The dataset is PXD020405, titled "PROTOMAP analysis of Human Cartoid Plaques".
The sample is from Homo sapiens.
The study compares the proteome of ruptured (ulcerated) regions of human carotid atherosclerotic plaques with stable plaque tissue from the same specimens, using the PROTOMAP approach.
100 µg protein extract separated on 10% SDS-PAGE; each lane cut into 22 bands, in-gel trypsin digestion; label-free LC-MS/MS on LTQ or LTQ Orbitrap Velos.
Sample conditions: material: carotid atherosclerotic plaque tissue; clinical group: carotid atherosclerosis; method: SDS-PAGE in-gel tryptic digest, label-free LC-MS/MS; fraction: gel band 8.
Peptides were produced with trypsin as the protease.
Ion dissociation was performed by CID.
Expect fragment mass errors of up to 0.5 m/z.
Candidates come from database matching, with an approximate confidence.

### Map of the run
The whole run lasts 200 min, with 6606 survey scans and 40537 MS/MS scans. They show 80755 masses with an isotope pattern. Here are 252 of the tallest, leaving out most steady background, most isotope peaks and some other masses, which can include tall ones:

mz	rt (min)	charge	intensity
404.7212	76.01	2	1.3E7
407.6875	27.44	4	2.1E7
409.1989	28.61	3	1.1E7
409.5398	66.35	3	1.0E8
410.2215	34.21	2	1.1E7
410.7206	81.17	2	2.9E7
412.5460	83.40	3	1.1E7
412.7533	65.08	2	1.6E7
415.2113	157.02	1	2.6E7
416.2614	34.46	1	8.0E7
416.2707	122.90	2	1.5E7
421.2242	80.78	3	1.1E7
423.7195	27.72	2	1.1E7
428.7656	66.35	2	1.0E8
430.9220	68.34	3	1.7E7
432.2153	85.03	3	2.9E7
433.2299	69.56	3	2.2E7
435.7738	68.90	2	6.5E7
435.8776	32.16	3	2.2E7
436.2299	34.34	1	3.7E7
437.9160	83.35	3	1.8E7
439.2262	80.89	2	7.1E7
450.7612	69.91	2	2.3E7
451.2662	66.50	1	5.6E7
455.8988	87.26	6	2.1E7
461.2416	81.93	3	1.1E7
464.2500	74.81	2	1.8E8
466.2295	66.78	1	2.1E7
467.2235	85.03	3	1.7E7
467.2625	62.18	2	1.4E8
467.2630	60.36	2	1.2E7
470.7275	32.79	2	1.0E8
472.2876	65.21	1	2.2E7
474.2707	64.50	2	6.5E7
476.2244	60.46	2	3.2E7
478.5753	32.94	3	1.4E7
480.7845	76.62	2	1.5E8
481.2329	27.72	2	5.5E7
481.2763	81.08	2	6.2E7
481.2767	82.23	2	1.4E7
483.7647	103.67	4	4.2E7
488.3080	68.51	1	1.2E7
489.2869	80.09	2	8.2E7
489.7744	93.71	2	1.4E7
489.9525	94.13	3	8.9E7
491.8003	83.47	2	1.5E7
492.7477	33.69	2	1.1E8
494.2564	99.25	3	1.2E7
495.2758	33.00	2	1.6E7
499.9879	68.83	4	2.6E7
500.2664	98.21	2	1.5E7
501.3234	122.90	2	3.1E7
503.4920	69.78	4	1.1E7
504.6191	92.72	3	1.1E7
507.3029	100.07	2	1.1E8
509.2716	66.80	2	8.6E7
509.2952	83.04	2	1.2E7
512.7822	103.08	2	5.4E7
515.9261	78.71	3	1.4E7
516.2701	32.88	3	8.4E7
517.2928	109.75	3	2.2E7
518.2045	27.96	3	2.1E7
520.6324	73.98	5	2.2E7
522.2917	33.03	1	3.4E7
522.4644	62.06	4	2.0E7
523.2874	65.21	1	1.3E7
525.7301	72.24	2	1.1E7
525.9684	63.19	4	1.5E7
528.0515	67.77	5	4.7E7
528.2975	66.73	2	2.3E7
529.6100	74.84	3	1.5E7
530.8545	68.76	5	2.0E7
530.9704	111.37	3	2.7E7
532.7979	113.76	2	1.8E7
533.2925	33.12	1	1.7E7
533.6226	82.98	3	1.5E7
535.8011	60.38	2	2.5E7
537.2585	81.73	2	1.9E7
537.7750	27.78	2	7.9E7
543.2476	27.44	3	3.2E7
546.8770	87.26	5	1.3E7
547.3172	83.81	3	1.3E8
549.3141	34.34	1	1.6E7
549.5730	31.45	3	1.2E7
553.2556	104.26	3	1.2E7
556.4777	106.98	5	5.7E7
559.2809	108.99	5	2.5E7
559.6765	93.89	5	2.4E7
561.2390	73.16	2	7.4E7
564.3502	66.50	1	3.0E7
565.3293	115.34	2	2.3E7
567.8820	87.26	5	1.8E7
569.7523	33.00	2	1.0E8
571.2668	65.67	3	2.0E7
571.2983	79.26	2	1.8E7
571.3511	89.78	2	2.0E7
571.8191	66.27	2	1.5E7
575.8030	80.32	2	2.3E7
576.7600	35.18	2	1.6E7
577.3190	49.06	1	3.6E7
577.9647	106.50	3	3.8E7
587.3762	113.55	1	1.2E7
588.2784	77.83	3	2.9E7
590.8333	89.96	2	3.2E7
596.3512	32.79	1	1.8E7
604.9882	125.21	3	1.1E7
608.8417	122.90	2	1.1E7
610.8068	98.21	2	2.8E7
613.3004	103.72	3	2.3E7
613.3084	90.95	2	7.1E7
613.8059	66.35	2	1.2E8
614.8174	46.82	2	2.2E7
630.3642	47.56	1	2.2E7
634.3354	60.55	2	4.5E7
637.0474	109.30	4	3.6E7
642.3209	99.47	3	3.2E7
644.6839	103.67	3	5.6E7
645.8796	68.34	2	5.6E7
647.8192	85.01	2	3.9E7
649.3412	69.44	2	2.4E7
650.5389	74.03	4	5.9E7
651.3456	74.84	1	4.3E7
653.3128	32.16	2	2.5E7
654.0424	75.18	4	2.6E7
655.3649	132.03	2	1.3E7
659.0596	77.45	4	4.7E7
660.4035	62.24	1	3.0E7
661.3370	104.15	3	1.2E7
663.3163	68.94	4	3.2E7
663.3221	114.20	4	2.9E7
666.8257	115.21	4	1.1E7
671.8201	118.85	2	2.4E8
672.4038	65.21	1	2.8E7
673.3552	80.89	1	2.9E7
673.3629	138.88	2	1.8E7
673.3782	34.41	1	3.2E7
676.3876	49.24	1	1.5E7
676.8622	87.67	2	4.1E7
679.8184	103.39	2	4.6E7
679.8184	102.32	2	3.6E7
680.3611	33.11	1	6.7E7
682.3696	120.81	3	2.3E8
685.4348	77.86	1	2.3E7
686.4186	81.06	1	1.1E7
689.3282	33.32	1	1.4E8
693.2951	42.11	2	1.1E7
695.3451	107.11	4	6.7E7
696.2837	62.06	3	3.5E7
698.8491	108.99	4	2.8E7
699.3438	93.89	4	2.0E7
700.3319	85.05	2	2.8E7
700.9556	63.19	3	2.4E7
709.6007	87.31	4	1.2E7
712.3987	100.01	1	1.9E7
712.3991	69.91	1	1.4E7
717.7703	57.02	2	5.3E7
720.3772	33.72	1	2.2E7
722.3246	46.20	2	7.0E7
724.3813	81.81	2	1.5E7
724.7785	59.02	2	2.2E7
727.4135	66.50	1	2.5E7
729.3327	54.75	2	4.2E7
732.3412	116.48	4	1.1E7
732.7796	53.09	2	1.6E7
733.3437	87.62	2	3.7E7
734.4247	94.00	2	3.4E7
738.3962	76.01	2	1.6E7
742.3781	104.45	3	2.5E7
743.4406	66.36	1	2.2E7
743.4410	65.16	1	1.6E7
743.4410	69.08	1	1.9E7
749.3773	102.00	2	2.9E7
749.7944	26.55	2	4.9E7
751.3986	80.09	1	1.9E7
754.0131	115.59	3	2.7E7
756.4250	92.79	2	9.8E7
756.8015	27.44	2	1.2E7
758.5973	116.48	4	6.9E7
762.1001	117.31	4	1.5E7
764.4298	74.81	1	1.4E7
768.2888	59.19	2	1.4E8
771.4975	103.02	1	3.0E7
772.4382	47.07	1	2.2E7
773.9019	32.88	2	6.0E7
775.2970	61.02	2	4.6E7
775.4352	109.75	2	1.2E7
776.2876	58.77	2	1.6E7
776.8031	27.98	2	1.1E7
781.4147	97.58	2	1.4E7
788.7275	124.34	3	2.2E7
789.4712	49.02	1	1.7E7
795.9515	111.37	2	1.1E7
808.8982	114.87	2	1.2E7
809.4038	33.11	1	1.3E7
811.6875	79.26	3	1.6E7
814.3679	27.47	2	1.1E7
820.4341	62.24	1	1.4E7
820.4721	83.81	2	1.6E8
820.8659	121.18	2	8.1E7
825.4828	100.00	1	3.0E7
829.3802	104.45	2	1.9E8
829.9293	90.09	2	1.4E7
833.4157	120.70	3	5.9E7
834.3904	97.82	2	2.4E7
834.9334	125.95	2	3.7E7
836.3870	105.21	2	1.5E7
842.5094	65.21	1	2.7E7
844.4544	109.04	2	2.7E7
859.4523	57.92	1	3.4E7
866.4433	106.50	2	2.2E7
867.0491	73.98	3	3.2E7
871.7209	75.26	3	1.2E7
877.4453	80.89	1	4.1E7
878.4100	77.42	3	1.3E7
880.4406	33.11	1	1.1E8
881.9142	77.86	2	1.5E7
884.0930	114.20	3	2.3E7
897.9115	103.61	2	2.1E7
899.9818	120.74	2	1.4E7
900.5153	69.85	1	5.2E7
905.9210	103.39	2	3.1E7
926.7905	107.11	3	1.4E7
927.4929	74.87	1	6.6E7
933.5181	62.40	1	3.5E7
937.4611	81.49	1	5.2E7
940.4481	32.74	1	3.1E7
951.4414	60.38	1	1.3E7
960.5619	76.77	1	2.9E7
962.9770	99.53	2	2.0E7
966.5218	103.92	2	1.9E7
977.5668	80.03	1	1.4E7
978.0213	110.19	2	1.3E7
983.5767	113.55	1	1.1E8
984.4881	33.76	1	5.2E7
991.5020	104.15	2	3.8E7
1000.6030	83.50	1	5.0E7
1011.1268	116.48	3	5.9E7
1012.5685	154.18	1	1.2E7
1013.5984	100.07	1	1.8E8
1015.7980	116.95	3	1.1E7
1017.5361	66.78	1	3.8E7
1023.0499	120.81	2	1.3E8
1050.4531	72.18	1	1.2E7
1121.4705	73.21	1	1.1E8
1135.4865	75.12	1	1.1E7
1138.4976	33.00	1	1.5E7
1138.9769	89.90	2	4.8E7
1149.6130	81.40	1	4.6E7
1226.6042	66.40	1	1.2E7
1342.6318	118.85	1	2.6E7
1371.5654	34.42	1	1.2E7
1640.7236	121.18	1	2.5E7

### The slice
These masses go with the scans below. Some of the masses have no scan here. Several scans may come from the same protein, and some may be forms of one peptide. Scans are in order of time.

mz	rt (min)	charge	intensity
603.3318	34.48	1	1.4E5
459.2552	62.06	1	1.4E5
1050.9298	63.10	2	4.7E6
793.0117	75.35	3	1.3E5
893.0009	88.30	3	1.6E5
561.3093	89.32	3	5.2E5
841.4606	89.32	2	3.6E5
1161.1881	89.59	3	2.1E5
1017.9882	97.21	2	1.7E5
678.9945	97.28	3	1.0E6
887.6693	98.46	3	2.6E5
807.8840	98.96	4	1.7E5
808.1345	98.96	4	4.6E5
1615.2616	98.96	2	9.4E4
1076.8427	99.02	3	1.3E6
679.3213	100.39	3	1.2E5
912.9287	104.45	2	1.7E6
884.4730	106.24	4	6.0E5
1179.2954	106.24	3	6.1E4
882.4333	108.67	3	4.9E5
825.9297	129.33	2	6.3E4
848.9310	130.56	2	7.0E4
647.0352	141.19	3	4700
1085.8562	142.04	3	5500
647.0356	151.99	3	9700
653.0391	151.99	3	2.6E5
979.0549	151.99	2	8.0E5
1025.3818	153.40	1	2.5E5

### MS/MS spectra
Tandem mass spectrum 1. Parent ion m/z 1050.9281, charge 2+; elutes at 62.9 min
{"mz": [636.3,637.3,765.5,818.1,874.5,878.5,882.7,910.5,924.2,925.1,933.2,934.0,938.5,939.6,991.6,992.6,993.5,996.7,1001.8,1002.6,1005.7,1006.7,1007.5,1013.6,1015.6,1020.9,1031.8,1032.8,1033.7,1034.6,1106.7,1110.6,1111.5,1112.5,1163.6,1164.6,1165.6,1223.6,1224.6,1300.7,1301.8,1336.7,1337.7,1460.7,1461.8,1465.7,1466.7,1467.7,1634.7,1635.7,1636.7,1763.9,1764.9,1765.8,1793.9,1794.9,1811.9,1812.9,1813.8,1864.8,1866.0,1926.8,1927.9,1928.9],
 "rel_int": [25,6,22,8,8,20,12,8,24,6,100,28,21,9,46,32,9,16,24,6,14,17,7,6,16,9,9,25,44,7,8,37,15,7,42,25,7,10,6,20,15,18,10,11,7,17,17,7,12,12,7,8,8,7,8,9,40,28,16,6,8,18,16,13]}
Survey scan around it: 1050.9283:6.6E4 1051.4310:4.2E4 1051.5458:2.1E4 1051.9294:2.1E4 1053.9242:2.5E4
Ions assigned: [(991.6, "y8"), (1337.7, "y11 +GC(+57.02)E"), (1465.7, "y12 +Q"), (1927.9, "y17"), (636.3, "b6"), (1110.6, "b10"), (1926.8, "a17"), (637.3, "b6+i"), (992.6, "y8+i"), (1111.5, "b10+i"), (1928.9, "y17+i")]
Proposed sequence: (+42.01)-MASGSC(+57.02)QGC(+57.02)EEDEETLKK (0.60); other (0.40)
From: Leucine-rich repeat serine/threonine-protein kinase 2 (LRRK2, Q5S007), if the peptide is right

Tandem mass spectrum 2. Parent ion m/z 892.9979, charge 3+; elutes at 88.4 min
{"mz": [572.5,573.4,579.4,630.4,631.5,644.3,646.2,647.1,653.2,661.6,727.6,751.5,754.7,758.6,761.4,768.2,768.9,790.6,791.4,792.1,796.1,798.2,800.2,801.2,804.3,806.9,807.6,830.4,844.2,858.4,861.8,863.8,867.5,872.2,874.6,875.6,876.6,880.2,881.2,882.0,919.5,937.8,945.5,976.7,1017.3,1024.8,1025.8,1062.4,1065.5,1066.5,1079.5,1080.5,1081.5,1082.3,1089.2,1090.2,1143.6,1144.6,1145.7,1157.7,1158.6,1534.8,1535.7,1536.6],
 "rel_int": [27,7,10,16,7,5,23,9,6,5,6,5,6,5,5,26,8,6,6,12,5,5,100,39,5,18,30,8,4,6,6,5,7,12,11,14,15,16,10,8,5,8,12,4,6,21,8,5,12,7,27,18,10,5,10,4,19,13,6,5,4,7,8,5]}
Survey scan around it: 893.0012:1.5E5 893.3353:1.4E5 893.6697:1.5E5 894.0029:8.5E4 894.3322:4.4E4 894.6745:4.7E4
Ions assigned: none made
Proposed sequence: no confident match

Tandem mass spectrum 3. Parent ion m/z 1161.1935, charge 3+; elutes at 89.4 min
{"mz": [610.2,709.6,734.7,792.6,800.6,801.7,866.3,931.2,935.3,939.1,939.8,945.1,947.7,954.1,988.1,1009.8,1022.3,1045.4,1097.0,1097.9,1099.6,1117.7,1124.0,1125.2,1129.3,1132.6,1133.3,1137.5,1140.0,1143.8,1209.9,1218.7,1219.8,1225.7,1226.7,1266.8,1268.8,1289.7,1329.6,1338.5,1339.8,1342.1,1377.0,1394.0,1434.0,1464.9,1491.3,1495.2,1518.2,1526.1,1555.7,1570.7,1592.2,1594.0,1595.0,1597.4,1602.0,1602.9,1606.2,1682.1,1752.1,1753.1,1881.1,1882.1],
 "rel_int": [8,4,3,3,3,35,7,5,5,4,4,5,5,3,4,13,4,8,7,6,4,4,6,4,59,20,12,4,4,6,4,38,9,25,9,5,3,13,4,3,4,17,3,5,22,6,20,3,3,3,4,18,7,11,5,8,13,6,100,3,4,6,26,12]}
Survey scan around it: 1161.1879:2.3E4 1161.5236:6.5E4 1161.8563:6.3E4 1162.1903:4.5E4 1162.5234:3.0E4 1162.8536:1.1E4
Ions assigned: [(947.7, "y9"), (1218.7, "y11 +PC(+71.04)"), (1289.7, "y12 +A"), (709.6, "y13^2 +Q"), (1602.0, "y15 +PS"), (801.7, "y15^2"), (866.3, "y16^2 +E"), (945.1, "y18^2 +SA"), (1009.8, "y19^2 +E"), (1045.4, "y20^2 +A"), (1129.3, "y22^2 +PA"), (1342.1, "y26^2"), (1434.0, "y28^2 +PS"), (800.6, "b7"), (1225.7, "b11"), (1394.0, "b13 +PA"), (1464.9, "b14 +A"), (1594.0, "b15 +E"), (1881.1, "b18 +SAE"), (1132.6, "b22^2"), (1219.8, "y11+i"), (1226.7, "b11+i"), (1595.0, "b15+i"), (1602.9, "y15+i"), (1882.1, "b18+i")]
Proposed sequence: VSWENPSPQEAPAAESAEPSQAPC(+71.04)SETSEAAPR (0.35); other (0.65)
From: Pleckstrin homology domain-containing family O member 2 (PLEKHO2, Q8TD55), if the peptide is right

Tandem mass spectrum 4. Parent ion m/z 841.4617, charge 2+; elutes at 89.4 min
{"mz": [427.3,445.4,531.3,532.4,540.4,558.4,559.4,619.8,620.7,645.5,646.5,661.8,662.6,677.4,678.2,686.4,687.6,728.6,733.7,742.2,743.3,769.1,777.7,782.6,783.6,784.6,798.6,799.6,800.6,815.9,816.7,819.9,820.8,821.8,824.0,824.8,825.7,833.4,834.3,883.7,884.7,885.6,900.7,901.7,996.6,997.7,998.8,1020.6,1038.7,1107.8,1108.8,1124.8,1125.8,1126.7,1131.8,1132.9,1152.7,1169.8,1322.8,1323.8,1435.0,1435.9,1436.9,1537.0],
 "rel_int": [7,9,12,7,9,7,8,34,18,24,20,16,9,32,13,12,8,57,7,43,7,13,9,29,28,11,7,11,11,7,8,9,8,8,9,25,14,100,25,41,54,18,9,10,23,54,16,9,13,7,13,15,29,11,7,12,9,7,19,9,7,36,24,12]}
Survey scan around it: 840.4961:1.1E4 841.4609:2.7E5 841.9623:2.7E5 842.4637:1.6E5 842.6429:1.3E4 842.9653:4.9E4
Ions assigned: [(645.5, "y5"), (782.6, "y6 +H"), (883.7, "y7 +T"), (996.6, "y8 +L"), (1124.8, "y9 +Q"), (619.8, "y10^2 +L"), (677.4, "y11^2 +D"), (445.4, "b4"), (558.4, "b5 +L"), (686.4, "b6 +Q"), (799.6, "b7 +L"), (900.7, "b8 +T"), (1435.0, "b12"), (1107.8, "y9-NH3"), (427.3, "b4-H2O"), (540.4, "b5-H2O"), (1020.6, "b9-NH3")]
Proposed sequence: SLEDLQLTHNK(+42.01)ITK (0.90)
From: Lumican (LUM, P51884)

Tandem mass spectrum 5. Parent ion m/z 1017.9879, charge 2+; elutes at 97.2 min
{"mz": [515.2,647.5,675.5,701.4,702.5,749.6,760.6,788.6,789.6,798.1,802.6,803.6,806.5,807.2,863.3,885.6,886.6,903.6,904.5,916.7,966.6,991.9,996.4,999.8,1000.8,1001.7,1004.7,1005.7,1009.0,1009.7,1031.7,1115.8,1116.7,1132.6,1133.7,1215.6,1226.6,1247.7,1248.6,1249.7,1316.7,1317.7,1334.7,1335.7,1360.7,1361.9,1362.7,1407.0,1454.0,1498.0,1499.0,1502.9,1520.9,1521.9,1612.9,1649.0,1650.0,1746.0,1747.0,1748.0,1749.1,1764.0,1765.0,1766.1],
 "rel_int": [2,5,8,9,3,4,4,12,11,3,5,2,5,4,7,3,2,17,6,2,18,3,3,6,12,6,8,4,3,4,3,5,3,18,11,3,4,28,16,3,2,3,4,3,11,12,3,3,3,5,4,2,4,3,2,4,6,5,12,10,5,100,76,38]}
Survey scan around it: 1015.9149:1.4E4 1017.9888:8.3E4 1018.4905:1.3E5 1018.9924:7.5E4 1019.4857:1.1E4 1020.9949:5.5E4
Ions assigned: [(515.2, "y4"), (701.4, "y5 +W"), (802.6, "y6 +T"), (1004.7, "y8 +TT"), (1247.7, "y10 +DQ"), (1360.7, "y11 +I"), (749.6, "y12^2 +H"), (806.5, "y13^2 +N"), (675.5, "b5"), (788.6, "b6 +I"), (1031.7, "b8 +DQ"), (1334.7, "b11 +TTT"), (1520.9, "b12 +W"), (1649.0, "b13 +Q"), (1764.0, "b14 +D"), (1316.7, "b11-H2O"), (1317.7, "b11-NH3"), (1502.9, "b12-H2O"), (1746.0, "b14-H2O"), (1747.0, "b14-NH3"), (647.5, "a5"), (760.6, "a6"), (903.6, "y7 or b7"), (1132.6, "y9 or b9"), (702.5, "y5+i"), (803.6, "y6+i"), (1005.7, "y8+i"), (1248.6, "y10+i"), (1335.7, "b11+i"), (1361.9, "y11+i"), (1521.9, "b12+i"), (1748.0, "b14-NH3+i"), (1765.0, "b14+i")]
Proposed sequence: YFLNHIDQTTTWQDPR (0.99)
From: Transcriptional coactivator YAP1 (YAP1, P46937)

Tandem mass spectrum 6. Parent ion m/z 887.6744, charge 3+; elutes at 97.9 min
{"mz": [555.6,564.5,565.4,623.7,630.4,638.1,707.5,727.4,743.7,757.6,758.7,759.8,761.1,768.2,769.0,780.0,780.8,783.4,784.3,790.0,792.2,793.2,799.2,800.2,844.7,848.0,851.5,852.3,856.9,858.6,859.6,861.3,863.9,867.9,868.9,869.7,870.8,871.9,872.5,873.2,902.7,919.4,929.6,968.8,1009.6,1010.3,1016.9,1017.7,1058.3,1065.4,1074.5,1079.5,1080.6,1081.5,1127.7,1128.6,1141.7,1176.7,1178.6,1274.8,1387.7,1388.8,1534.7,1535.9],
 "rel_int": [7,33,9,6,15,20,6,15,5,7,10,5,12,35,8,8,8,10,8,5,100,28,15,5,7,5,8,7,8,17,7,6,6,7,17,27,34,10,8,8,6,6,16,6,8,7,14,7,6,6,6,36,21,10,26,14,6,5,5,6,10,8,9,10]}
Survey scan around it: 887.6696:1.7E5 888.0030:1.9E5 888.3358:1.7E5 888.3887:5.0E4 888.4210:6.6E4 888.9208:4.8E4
Ions assigned: none made
Proposed sequence: not identified

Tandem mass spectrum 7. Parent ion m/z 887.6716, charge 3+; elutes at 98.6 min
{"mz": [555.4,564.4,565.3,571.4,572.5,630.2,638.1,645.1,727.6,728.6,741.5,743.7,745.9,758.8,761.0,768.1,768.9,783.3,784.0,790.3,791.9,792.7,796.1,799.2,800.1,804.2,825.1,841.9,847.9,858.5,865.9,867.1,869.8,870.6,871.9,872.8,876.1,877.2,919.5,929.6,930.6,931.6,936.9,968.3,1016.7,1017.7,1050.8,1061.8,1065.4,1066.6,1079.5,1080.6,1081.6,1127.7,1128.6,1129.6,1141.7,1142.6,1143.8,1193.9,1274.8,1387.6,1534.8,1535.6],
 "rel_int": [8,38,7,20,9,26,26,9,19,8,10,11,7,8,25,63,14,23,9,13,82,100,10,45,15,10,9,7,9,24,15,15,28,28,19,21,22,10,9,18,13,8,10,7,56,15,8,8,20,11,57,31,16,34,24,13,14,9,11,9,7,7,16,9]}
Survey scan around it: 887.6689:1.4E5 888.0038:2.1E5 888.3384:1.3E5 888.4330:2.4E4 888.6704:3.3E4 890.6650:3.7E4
Ions assigned: [(564.4, "y4"), (727.6, "y5 +Y"), (858.5, "y6 +M"), (929.6, "y7 +A"), (1127.7, "y9 +PT"), (1274.8, "y10 +F"), (638.1, "y10^2"), (743.7, "y12^2 +PN"), (791.9, "y13^2 +P"), (871.9, "y14^2 +C(+57.02)"), (1016.7, "y16^2 +C(+71.04)D"), (1193.9, "y19^2 +PQE"), (630.2, "b5"), (919.5, "b7 +C(+71.04)D"), (1079.5, "b8 +C(+57.02)"), (1387.6, "b11 +PPN"), (1534.8, "b12 +F"), (768.1, "b12^2"), (867.1, "b14^2 +PT"), (968.3, "b16^2 +AM"), (555.4, "y9-H2O^2"), (565.3, "y4+i"), (728.6, "y5+i"), (930.6, "y7+i"), (1080.6, "b8+i"), (1128.6, "y9+i"), (1535.6, "b12+i")]
Proposed sequence: DC(+57.02)PQEC(+71.04)DC(+57.02)PPNFPTAMYC(+57.02)DNR (0.90)
From: Fibromodulin (FMOD, Q06828)

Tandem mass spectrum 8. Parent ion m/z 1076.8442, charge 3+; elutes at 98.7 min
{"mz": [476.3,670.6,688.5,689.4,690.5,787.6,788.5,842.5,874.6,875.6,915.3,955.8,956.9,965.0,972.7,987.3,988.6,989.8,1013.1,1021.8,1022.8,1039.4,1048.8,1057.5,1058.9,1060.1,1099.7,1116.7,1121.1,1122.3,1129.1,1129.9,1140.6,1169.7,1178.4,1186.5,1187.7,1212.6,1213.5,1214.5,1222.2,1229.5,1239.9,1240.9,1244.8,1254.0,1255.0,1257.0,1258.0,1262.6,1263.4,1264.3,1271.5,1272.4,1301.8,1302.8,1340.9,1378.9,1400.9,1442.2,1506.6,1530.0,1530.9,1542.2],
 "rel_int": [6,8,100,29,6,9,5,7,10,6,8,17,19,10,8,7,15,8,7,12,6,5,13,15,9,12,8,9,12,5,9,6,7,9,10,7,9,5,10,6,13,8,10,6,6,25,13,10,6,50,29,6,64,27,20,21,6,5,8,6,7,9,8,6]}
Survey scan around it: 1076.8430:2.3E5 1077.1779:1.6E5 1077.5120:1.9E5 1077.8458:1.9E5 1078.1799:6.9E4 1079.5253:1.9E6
Ions assigned: [(476.3, "y4"), (688.5, "y6 +PD"), (787.6, "y7 +V"), (874.6, "y8 +S"), (988.6, "y9 +N"), (1116.7, "y10 +Q"), (1187.7, "y11 +A"), (1301.8, "y12 +N"), (1400.9, "y13 +V"), (1530.0, "y14 +E"), (987.3, "y18^2"), (1129.1, "y21^2 +GQV"), (1229.5, "y23^2 +SL"), (972.7, "b8"), (915.3, "b16^2"), (1021.8, "b18^2 +VN"), (1057.5, "b19^2 +A"), (1121.1, "b20^2 +Q"), (1178.4, "b21^2 +N"), (1271.5, "b23^2 +SV"), (1506.6, "b27^2"), (1099.7, "y10-NH3"), (842.5, "b7-NH3"), (1140.6, "b10-NH3"), (1340.9, "b12-NH3"), (955.8, "b17-H2O^2"), (1262.6, "b23-H2O^2"), (670.6, "y6-H2O or b12-H2O^2"), (689.4, "y6+i"), (788.5, "y7+i"), (875.6, "y8+i"), (989.8, "y9+i"), (1530.9, "y14+i")]
Proposed sequence: QKQEEESLGQVTDQVEVNAQNSVPDEEAK (0.99)
From: Caldesmon (CALD1, Q05682)

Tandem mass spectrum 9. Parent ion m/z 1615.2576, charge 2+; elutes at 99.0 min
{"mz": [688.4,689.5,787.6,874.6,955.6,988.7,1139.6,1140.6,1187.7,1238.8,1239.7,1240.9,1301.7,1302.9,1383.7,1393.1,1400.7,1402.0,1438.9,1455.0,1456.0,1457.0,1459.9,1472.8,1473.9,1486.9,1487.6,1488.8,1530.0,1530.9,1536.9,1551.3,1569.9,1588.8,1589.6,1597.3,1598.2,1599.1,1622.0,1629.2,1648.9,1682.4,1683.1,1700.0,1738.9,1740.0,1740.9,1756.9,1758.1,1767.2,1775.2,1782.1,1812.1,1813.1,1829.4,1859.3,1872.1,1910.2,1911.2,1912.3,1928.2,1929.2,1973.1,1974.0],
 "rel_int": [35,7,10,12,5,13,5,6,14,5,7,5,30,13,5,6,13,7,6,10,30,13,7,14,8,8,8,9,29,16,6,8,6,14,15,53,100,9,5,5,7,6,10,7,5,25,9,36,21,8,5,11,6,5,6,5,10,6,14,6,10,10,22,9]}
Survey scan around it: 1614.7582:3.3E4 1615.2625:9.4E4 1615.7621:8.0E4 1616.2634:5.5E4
Ions assigned: [(688.4, "y6"), (787.6, "y7 +V"), (874.6, "y8 +S"), (988.7, "y9 +N"), (1187.7, "y11 +AQ"), (1301.7, "y12 +N"), (1400.7, "y13 +V"), (1530.0, "y14 +E"), (1756.9, "y16 +QV"), (1872.1, "y17 +D"), (1973.1, "y18 +T"), (1486.9, "y27^2"), (1472.8, "b13"), (1700.0, "b15 +QV"), (1928.2, "b17 +EV"), (1738.9, "y16-H2O"), (1740.0, "y16-NH3"), (955.6, "b8-NH3"), (1139.6, "b10-H2O"), (1140.6, "b10-NH3"), (1238.8, "b11-H2O"), (1239.7, "b11-NH3"), (1812.1, "b16-NH3"), (1910.2, "b17-H2O"), (689.5, "y6+i"), (1240.9, "b11-NH3+i"), (1302.9, "y12+i"), (1473.9, "b13+i"), (1530.9, "y14+i"), (1740.9, "y16-NH3+i"), (1813.1, "b16-NH3+i"), (1929.2, "b17+i"), (1974.0, "y18+i")]
Proposed sequence: QKQEEESLGQVTDQVEVNAQNSVPDEEAK selected as M+1 (0.80); other (0.20)
From: Caldesmon (CALD1, Q05682), if the peptide is right

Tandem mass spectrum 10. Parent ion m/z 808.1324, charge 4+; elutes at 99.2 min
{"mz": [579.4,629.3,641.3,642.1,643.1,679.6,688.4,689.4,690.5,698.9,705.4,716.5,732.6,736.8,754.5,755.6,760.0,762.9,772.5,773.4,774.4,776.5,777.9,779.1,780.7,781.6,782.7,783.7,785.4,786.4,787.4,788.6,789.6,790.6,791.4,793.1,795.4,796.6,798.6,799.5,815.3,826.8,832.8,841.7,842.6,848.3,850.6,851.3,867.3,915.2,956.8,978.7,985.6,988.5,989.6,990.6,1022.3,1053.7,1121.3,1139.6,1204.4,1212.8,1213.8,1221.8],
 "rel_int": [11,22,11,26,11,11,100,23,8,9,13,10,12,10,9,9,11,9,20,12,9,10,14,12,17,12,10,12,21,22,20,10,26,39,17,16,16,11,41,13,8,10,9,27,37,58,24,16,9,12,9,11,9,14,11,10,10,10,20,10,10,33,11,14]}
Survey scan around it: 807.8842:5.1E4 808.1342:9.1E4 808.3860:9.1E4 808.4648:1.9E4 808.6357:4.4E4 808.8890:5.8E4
Ions assigned: [(688.4, "y6"), (988.5, "y9 +NSV"), (772.5, "b6"), (579.4, "b10^2"), (679.6, "b12^2 +VT"), (850.6, "b15^2 +DQV"), (915.2, "b16^2 +E"), (1022.3, "b18^2 +VN(+0.98)"), (1139.6, "b10-H2O"), (689.4, "y6+i"), (773.4, "b6+i"), (989.6, "y9+i")]
Proposed sequence: QKQEEESLGQVTDQVEVN(+0.98)AQNSVPDEEAK (0.30); QKQEEESLGQVTDQVEVNAQNSVPDEEAK selected as M+1 (0.30); QKQEEESLGQVTDQVEVNAQ(+0.98)NSVPDEEAK (0.10); QKQEEESLGQVTDQVEVNAQN(+0.98)SVPDEEAK (0.10); other (0.20)
From: Caldesmon (CALD1, Q05682), if the peptide is right

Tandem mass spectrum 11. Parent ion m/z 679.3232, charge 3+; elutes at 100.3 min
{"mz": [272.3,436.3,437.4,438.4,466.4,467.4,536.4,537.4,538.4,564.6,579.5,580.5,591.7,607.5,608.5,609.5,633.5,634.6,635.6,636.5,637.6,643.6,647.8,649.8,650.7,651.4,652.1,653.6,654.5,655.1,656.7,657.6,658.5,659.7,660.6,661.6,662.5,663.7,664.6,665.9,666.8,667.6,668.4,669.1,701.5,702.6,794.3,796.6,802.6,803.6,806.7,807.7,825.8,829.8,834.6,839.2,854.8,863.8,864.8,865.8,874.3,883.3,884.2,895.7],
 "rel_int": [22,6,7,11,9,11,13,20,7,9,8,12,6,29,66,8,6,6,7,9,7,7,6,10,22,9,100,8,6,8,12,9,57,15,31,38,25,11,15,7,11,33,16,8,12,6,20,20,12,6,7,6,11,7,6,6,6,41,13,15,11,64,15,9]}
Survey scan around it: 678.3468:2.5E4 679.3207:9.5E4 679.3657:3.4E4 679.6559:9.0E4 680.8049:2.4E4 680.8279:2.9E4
Ions assigned: none made
Proposed sequence: none found

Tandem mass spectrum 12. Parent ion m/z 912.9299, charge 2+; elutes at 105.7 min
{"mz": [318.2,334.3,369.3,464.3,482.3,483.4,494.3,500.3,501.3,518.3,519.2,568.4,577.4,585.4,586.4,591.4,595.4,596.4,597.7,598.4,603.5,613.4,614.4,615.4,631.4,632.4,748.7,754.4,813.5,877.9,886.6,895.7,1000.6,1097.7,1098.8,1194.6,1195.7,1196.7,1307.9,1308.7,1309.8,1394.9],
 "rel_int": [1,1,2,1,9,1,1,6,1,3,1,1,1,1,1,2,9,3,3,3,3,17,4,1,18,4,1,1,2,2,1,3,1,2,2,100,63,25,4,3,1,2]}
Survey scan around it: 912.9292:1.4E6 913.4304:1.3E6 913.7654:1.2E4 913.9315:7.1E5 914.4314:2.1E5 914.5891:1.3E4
Ions assigned: [(591.4, "y4"), (1097.7, "y8"), (1194.6, "y9 +P"), (1307.9, "y10 +L"), (518.3, "b5"), (631.4, "b6 +L"), (500.3, "b5-H2O"), (613.4, "b6-H2O"), (603.5, "a6"), (501.3, "b5-H2O+i"), (519.2, "b5+i"), (632.4, "b6+i"), (1195.7, "y9+i"), (1308.7, "y10+i")]
Proposed sequence: ISETSLPPDMYE(+14.02)C(+57.02)LR (0.70); ISETSLPPD(+14.02)MYEC(+57.02)LR (0.10); ISETSLPPDMYEC(+57.02)LR(+14.02) (0.05); other (0.15)
Same sequence; the site is what is uncertain.
From: Lumican (LUM, P51884)

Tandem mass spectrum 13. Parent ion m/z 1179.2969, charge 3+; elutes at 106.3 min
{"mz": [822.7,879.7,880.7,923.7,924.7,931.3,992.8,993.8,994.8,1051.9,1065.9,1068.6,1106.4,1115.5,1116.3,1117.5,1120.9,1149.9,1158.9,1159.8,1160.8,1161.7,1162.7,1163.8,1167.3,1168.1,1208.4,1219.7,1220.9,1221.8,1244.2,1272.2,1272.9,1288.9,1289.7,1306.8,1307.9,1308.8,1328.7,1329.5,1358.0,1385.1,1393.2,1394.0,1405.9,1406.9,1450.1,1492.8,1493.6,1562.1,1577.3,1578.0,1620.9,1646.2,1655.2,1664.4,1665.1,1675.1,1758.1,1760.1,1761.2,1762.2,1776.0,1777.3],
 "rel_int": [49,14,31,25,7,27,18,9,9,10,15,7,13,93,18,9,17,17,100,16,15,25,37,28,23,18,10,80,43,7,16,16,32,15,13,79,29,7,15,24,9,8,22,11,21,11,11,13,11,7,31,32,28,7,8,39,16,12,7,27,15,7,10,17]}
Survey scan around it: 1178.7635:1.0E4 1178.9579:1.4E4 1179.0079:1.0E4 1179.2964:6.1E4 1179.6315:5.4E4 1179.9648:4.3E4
Ions assigned: [(822.7, "y7"), (923.7, "y8 +T"), (1162.7, "y11 +PAA"), (1405.9, "y14 +VSG"), (1760.1, "y18"), (880.7, "y18^2"), (931.3, "y19^2 +T"), (1208.4, "y25^2"), (1272.2, "y27^2 +GA"), (1328.7, "y28^2 +L"), (1393.2, "y29^2 +Q"), (1492.8, "y31^2 +SL"), (1577.3, "y33^2 +PA"), (1051.9, "y33^3"), (1664.4, "y35^2 +SS"), (1675.1, "b18"), (1776.0, "b19 +T"), (1065.9, "b23^2"), (1655.2, "y35-H2O^2"), (1758.1, "b19-H2O"), (879.7, "b19-H2O^2 or b9"), (1106.4, "b24-H2O^2 or y23-H2O^2"), (1115.5, "y23^2 or b24^2"), (1158.9, "y24^2 or b25^2"), (1219.7, "y12 or b13"), (1306.8, "y13 or b14"), (924.7, "y8+i"), (1163.8, "y11+i"), (1406.9, "y14+i"), (1761.2, "y18+i")]
Proposed sequence: AHSSPASLQLGAVSPGTLTPTGVVSGPAATPTAQHLR selected as M+1 (0.75); AHSSPASLQ(+0.98)LGAVSPGTLTPTGVVSGPAATPTAQHLR (0.05); other (0.20)
The extra dalton could be deamidation or an isotope peak.
From: Transcriptional coactivator YAP1 (YAP1, P46937), if the peptide is right

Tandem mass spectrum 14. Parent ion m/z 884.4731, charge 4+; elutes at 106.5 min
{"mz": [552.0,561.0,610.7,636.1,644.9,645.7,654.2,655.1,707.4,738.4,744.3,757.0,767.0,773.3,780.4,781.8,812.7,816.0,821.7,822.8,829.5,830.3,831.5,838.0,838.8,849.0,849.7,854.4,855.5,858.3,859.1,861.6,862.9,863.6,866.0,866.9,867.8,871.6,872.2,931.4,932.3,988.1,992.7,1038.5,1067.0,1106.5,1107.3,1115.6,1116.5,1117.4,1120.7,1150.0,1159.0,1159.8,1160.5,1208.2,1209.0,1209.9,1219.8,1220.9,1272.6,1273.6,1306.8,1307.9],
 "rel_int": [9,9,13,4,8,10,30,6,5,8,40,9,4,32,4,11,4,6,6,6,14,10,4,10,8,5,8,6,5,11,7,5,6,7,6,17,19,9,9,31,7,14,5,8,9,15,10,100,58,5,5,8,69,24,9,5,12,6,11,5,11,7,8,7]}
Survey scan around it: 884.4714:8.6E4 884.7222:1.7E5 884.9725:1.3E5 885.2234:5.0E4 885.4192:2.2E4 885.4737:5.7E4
Ions assigned: [(931.4, "y19^2"), (1067.0, "y22^2 +GTL"), (1208.2, "y25^2 +VSP"), (1272.6, "y27^2 +GA"), (1120.7, "b12"), (561.0, "b12^2"), (838.0, "b18^2"), (707.4, "y6-H2O"), (610.7, "b13^2 or y12^2"), (654.2, "b14^2 or y13^2"), (781.8, "b17^2 or y16^2"), (1115.6, "y23^2 or b24^2"), (1159.0, "y24^2 or b25^2"), (1219.8, "y12 or b13")]
Proposed sequence: AHSSPASLQLGAVSPGTLTPTGVVSGPAATPTAQHLR (0.90)
From: Transcriptional coactivator YAP1 (YAP1, P46937)

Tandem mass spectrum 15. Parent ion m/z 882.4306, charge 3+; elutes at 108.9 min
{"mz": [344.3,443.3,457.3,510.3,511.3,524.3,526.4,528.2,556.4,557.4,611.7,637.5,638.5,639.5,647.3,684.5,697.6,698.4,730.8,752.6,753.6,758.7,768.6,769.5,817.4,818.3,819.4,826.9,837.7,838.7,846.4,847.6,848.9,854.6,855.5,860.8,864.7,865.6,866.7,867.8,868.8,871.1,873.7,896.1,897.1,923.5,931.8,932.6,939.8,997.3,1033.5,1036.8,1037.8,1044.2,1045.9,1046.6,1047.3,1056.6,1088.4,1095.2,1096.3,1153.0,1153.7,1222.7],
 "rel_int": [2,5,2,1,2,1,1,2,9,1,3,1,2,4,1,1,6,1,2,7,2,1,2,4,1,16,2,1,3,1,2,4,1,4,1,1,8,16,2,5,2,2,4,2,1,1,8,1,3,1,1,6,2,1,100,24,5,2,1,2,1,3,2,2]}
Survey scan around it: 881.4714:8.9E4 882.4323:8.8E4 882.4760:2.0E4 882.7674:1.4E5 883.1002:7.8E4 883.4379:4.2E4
Ions assigned: [(611.7, "y11^2"), (867.8, "y16^2"), (939.8, "y18^2 +SG"), (1045.9, "y20^2 +PD"), (697.6, "y20^3"), (1095.2, "y21^2 +V"), (556.4, "b5"), (557.4, "b5+i")]
Proposed sequence: LDLDVPDSGPPVFAPSN(+0.98)HVSEAQPR (0.80); LDLDVPDSGPPVFAPSNHVSEAQ(+0.98)PR (0.05); other (0.15)
Same sequence; the site is what is uncertain.
From: Pleckstrin homology domain-containing family O member 2 (PLEKHO2, Q8TD55)

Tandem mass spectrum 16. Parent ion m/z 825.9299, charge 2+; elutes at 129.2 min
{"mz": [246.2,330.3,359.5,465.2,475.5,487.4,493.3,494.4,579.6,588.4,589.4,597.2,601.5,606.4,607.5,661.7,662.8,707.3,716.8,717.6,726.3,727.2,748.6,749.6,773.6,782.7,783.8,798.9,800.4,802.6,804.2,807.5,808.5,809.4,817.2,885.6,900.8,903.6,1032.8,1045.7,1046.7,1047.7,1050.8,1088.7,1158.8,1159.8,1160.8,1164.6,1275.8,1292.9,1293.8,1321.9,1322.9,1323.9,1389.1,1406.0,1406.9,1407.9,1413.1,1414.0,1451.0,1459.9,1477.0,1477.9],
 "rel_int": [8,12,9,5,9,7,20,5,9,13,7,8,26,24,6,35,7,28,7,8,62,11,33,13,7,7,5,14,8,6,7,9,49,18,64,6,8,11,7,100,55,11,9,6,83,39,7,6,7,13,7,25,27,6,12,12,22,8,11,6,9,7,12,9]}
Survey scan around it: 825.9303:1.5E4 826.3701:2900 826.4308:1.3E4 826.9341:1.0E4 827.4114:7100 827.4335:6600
Ions assigned: [(246.2, "y2 +AR"), (359.5, "y3 +I"), (487.4, "y4 +Q"), (601.5, "y5 +N"), (748.6, "y6 +F"), (1045.7, "y9 +DLS(-18.01)"), (1158.8, "y10 +L"), (1321.9, "y11 +Y"), (661.7, "y11^2"), (1451.0, "y12 +E"), (726.3, "y12^2"), (782.7, "y13^2 +L"), (330.3, "b3 +SLE"), (493.3, "b4 +Y"), (606.4, "b5 +L"), (903.6, "b8 +DLS(-18.01)"), (1050.8, "b9 +F"), (1292.9, "b11 +NQ"), (1406.0, "b12 +I"), (1477.0, "b13 +A"), (773.6, "y13-H2O^2"), (475.5, "b4-H2O"), (588.4, "b5-H2O"), (885.6, "b8-H2O"), (1032.8, "b9-H2O"), (1275.8, "b11-NH3"), (1459.9, "b13-NH3"), (817.2, "parent-H2O^2"), (494.4, "b4+i"), (607.5, "b5+i"), (749.6, "y6+i"), (1046.7, "y9+i"), (1159.8, "y10+i"), (1293.8, "b11+i"), (1477.9, "b13+i")]
Proposed sequence: SLEYLDLS(-18.01)FNQIAR (0.90)
From: Lumican (LUM, P51884)

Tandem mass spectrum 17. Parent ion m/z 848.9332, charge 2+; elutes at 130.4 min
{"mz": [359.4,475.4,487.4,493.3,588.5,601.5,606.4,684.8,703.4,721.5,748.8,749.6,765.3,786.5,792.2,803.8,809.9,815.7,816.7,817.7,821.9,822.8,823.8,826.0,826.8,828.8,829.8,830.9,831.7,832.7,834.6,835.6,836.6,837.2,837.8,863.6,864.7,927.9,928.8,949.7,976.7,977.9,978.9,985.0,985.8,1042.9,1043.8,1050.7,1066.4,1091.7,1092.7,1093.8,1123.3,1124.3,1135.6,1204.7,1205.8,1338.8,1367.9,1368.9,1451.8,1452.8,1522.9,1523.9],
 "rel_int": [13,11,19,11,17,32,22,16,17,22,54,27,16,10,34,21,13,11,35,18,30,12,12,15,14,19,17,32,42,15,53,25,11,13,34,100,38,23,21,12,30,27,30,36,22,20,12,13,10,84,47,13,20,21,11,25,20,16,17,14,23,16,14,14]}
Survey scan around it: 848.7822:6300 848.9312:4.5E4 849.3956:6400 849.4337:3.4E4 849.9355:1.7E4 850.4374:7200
Relative to scan 16, this peptide measures about 46.01 Da heavier. Recurring here: that scan's b4, b5, y3, y4 and y5. Shifted by that mass: that scan's b8 to 949.7, b11 to 1338.8, b12 to 1451.8, b13 to 1522.9, y9 to 1091.7.
Ions assigned: [(359.4, "y3 +IAR"), (487.4, "y4 +Q"), (601.5, "y5 +N"), (863.6, "y7 +S(+27.99)F"), (976.7, "y8 +L"), (1091.7, "y9 +D"), (1204.7, "y10 +L"), (1367.9, "y11 +Y"), (684.8, "y11^2"), (493.3, "b4"), (606.4, "b5 +L"), (721.5, "b6 +D"), (834.6, "b7 +L"), (949.7, "b8 +S(+27.99)"), (1338.8, "b11 +FNQ"), (1451.8, "b12 +I"), (1522.9, "b13 +A"), (475.4, "b4-H2O"), (588.5, "b5-H2O"), (703.4, "b6-H2O"), (748.8, "y12^2 or y6"), (835.6, "b7+i"), (864.7, "y7+i"), (1092.7, "y9+i"), (1205.8, "y10+i"), (1368.9, "y11+i"), (1452.8, "b12+i"), (1523.9, "b13+i")]
Proposed sequence: SLEYLDLS(+27.99)FNQIAR (0.90)
From: Lumican (LUM, P51884)

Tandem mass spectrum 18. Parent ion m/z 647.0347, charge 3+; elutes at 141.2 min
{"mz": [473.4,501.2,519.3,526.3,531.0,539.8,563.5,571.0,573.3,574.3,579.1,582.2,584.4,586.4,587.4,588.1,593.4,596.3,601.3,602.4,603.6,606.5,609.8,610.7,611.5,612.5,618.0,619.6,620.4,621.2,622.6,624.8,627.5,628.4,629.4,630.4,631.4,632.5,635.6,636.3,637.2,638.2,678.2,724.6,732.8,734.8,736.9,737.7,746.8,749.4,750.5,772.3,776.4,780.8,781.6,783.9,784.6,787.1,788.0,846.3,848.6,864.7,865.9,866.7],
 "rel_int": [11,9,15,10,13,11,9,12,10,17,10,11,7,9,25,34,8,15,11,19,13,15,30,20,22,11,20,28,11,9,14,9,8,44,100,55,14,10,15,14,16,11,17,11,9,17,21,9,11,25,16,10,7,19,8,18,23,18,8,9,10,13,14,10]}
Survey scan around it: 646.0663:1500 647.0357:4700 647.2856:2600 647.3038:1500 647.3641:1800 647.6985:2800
Ions assigned: none made
Proposed sequence: unknown

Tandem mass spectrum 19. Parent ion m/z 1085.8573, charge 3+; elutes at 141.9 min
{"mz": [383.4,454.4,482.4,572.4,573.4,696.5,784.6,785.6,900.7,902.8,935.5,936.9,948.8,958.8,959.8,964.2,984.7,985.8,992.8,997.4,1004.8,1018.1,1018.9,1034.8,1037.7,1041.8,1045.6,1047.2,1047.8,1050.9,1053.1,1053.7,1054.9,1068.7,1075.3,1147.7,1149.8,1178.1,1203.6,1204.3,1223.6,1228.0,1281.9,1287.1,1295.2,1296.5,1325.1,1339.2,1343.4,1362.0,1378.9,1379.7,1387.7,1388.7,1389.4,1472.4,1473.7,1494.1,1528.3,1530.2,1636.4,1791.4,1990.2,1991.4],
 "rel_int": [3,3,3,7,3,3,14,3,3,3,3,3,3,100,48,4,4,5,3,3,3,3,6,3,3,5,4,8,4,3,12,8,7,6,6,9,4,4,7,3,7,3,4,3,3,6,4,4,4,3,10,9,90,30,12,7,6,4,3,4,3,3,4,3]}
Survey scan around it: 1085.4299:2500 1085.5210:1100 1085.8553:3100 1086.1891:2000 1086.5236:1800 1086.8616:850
Ions assigned: [(572.4, "y4"), (784.6, "y6 +PD"), (984.7, "y8 +TV"), (1147.7, "y9 +Y"), (1362.0, "y11 +N(+0.98)V"), (1018.9, "y16^2"), (1075.3, "y17^2 +L"), (1339.2, "y22^2"), (1387.7, "y23^2 +P"), (1053.1, "y27^3"), (482.4, "b5"), (1378.9, "y23-H2O^2"), (454.4, "a5"), (573.4, "y4+i"), (785.6, "y6+i")]
Proposed sequence: VPDGLPSALEQLYMEHNN(+0.98)VYTVPDSYFR (0.50); VPDGLPSALEQLYMEHN(+0.98)NVYTVPDSYFR (0.35); other (0.15)
Same sequence; the site is what is uncertain.
From: Fibromodulin (FMOD, Q06828)

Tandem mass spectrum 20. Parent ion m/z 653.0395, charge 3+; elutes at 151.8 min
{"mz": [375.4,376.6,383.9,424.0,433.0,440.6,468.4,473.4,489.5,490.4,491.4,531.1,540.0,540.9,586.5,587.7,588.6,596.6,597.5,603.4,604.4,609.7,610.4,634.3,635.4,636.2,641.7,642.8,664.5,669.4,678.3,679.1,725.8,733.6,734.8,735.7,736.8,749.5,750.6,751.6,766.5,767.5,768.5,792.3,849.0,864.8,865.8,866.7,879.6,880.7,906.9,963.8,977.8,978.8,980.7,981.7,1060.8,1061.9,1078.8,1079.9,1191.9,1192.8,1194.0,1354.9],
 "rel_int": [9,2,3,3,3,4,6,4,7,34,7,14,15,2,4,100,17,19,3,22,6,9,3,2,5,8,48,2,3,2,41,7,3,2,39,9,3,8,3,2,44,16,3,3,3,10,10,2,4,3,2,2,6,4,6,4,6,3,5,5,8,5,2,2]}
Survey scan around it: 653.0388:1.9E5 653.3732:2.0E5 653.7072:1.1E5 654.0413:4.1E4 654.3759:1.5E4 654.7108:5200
Ions assigned: [(375.4, "y3 +NNK"), (490.4, "y4 +D"), (603.4, "y5 +L"), (766.5, "y6 +Y"), (383.9, "y6^2"), (879.6, "y7 +L"), (980.7, "y8 +T"), (468.4, "b5"), (664.5, "b7 +PV"), (864.8, "b9 +SL"), (433.0, "b9^2"), (977.8, "b10 +L"), (489.5, "b10^2"), (1078.8, "b11 +T"), (540.0, "b11^2"), (1191.9, "b12 +L"), (596.6, "b12^2"), (1354.9, "b13 +Y"), (678.3, "b13^2"), (734.8, "b14^2 +L"), (792.3, "b15^2 +D"), (473.4, "y4-NH3"), (586.5, "y5-NH3"), (749.5, "y6-NH3"), (733.6, "b8-H2O"), (424.0, "b9-H2O^2"), (1060.8, "b11-H2O"), (531.1, "b11-H2O^2"), (587.7, "b12-H2O^2"), (376.6, "y3+i"), (491.4, "y4+i"), (604.4, "y5+i"), (750.6, "y6-NH3+i"), (767.5, "y6+i"), (880.7, "y7+i"), (978.8, "b10+i"), (981.7, "y8+i"), (1061.9, "b11-H2O+i"), (1192.8, "b12+i")]
Proposed sequence: LPSGLPVSLLTLYLDNNK (0.99)
From: Lumican (LUM, P51884)

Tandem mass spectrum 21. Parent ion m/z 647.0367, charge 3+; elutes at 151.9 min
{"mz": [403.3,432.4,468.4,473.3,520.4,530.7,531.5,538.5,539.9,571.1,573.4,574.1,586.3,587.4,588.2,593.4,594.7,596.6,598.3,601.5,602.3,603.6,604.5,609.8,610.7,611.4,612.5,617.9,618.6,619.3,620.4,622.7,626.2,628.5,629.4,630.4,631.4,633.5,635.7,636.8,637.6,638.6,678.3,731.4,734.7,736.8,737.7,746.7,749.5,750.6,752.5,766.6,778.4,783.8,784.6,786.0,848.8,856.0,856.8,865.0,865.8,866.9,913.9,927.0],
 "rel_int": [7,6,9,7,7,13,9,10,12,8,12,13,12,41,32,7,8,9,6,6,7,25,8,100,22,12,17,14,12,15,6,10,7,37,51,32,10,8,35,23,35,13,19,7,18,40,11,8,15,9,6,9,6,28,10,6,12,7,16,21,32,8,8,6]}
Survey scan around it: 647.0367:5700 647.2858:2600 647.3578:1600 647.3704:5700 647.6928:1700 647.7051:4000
Ions assigned: none made
Proposed sequence: unknown

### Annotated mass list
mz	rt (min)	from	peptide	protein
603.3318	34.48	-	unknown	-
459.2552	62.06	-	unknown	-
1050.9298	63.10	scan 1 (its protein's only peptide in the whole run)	(+42.01)-MASGSC(+57.02)QGC(+57.02)EEDEETLKK (uncertain)	LRRK2, if the peptide is right (rests on one peptide)
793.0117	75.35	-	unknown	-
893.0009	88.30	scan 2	unknown	-
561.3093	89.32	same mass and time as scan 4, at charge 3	SLEDLQLTHNK(+42.01)ITK	LUM
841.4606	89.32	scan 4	SLEDLQLTHNK(+42.01)ITK	LUM
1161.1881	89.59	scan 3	VSWENPSPQEAPAAESAEPSQAPC(+71.04)SETSEAAPR (only a guess)	PLEKHO2, if the peptide is right
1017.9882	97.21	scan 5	YFLNHIDQTTTWQDPR	YAP1
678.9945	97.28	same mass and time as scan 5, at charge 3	YFLNHIDQTTTWQDPR	YAP1
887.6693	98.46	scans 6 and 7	DC(+57.02)PQEC(+71.04)DC(+57.02)PPNFPTAMYC(+57.02)DNR	FMOD
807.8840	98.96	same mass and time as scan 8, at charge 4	QKQEEESLGQVTDQVEVNAQNSVPDEEAK	CALD1
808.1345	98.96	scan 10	QKQEEESLGQVTDQVEVN(+0.98)AQNSVPDEEAK (only a guess)	CALD1, if the peptide is right
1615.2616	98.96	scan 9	QKQEEESLGQVTDQVEVNAQNSVPDEEAK selected as M+1 (uncertain)	CALD1, if the peptide is right
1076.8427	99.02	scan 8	QKQEEESLGQVTDQVEVNAQNSVPDEEAK	CALD1
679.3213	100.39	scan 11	unknown	-
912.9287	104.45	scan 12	ISETSLPPDMYE(+14.02)C(+57.02)LR (site uncertain)	LUM
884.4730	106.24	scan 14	AHSSPASLQLGAVSPGTLTPTGVVSGPAATPTAQHLR	YAP1
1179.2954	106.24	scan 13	AHSSPASLQLGAVSPGTLTPTGVVSGPAATPTAQHLR selected as M+1 (uncertain)	YAP1, if the peptide is right
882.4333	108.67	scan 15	LDLDVPDSGPPVFAPSN(+0.98)HVSEAQPR (site uncertain)	PLEKHO2
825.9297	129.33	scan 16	SLEYLDLS(-18.01)FNQIAR	LUM
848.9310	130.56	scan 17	SLEYLDLS(+27.99)FNQIAR	LUM
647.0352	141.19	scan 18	unknown	-
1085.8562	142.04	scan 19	VPDGLPSALEQLYMEHNN(+0.98)VYTVPDSYFR (site uncertain)	FMOD
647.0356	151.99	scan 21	unknown	-
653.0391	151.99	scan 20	LPSGLPVSLLTLYLDNNK	LUM
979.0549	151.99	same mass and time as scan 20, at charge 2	LPSGLPVSLLTLYLDNNK	LUM
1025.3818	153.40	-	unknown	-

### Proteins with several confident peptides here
- Scans 4, 12, 16, 17 and 20: 4 peptides of Lumican (LUM, P51884). These scans cover residues 138-151, 185-216 and 316-330 of its 338 residues.
- Scans 5 and 14: 2 peptides of Transcriptional coactivator YAP1 (YAP1, P46937). These scans cover residues 125-161 and 188-203 of its 504 residues. Scan 13 may belong here too.
- Scans 7 and 19: 2 peptides of Fibromodulin (FMOD, Q06828). These scans cover residues 75-95 and 238-265 of its 376 residues.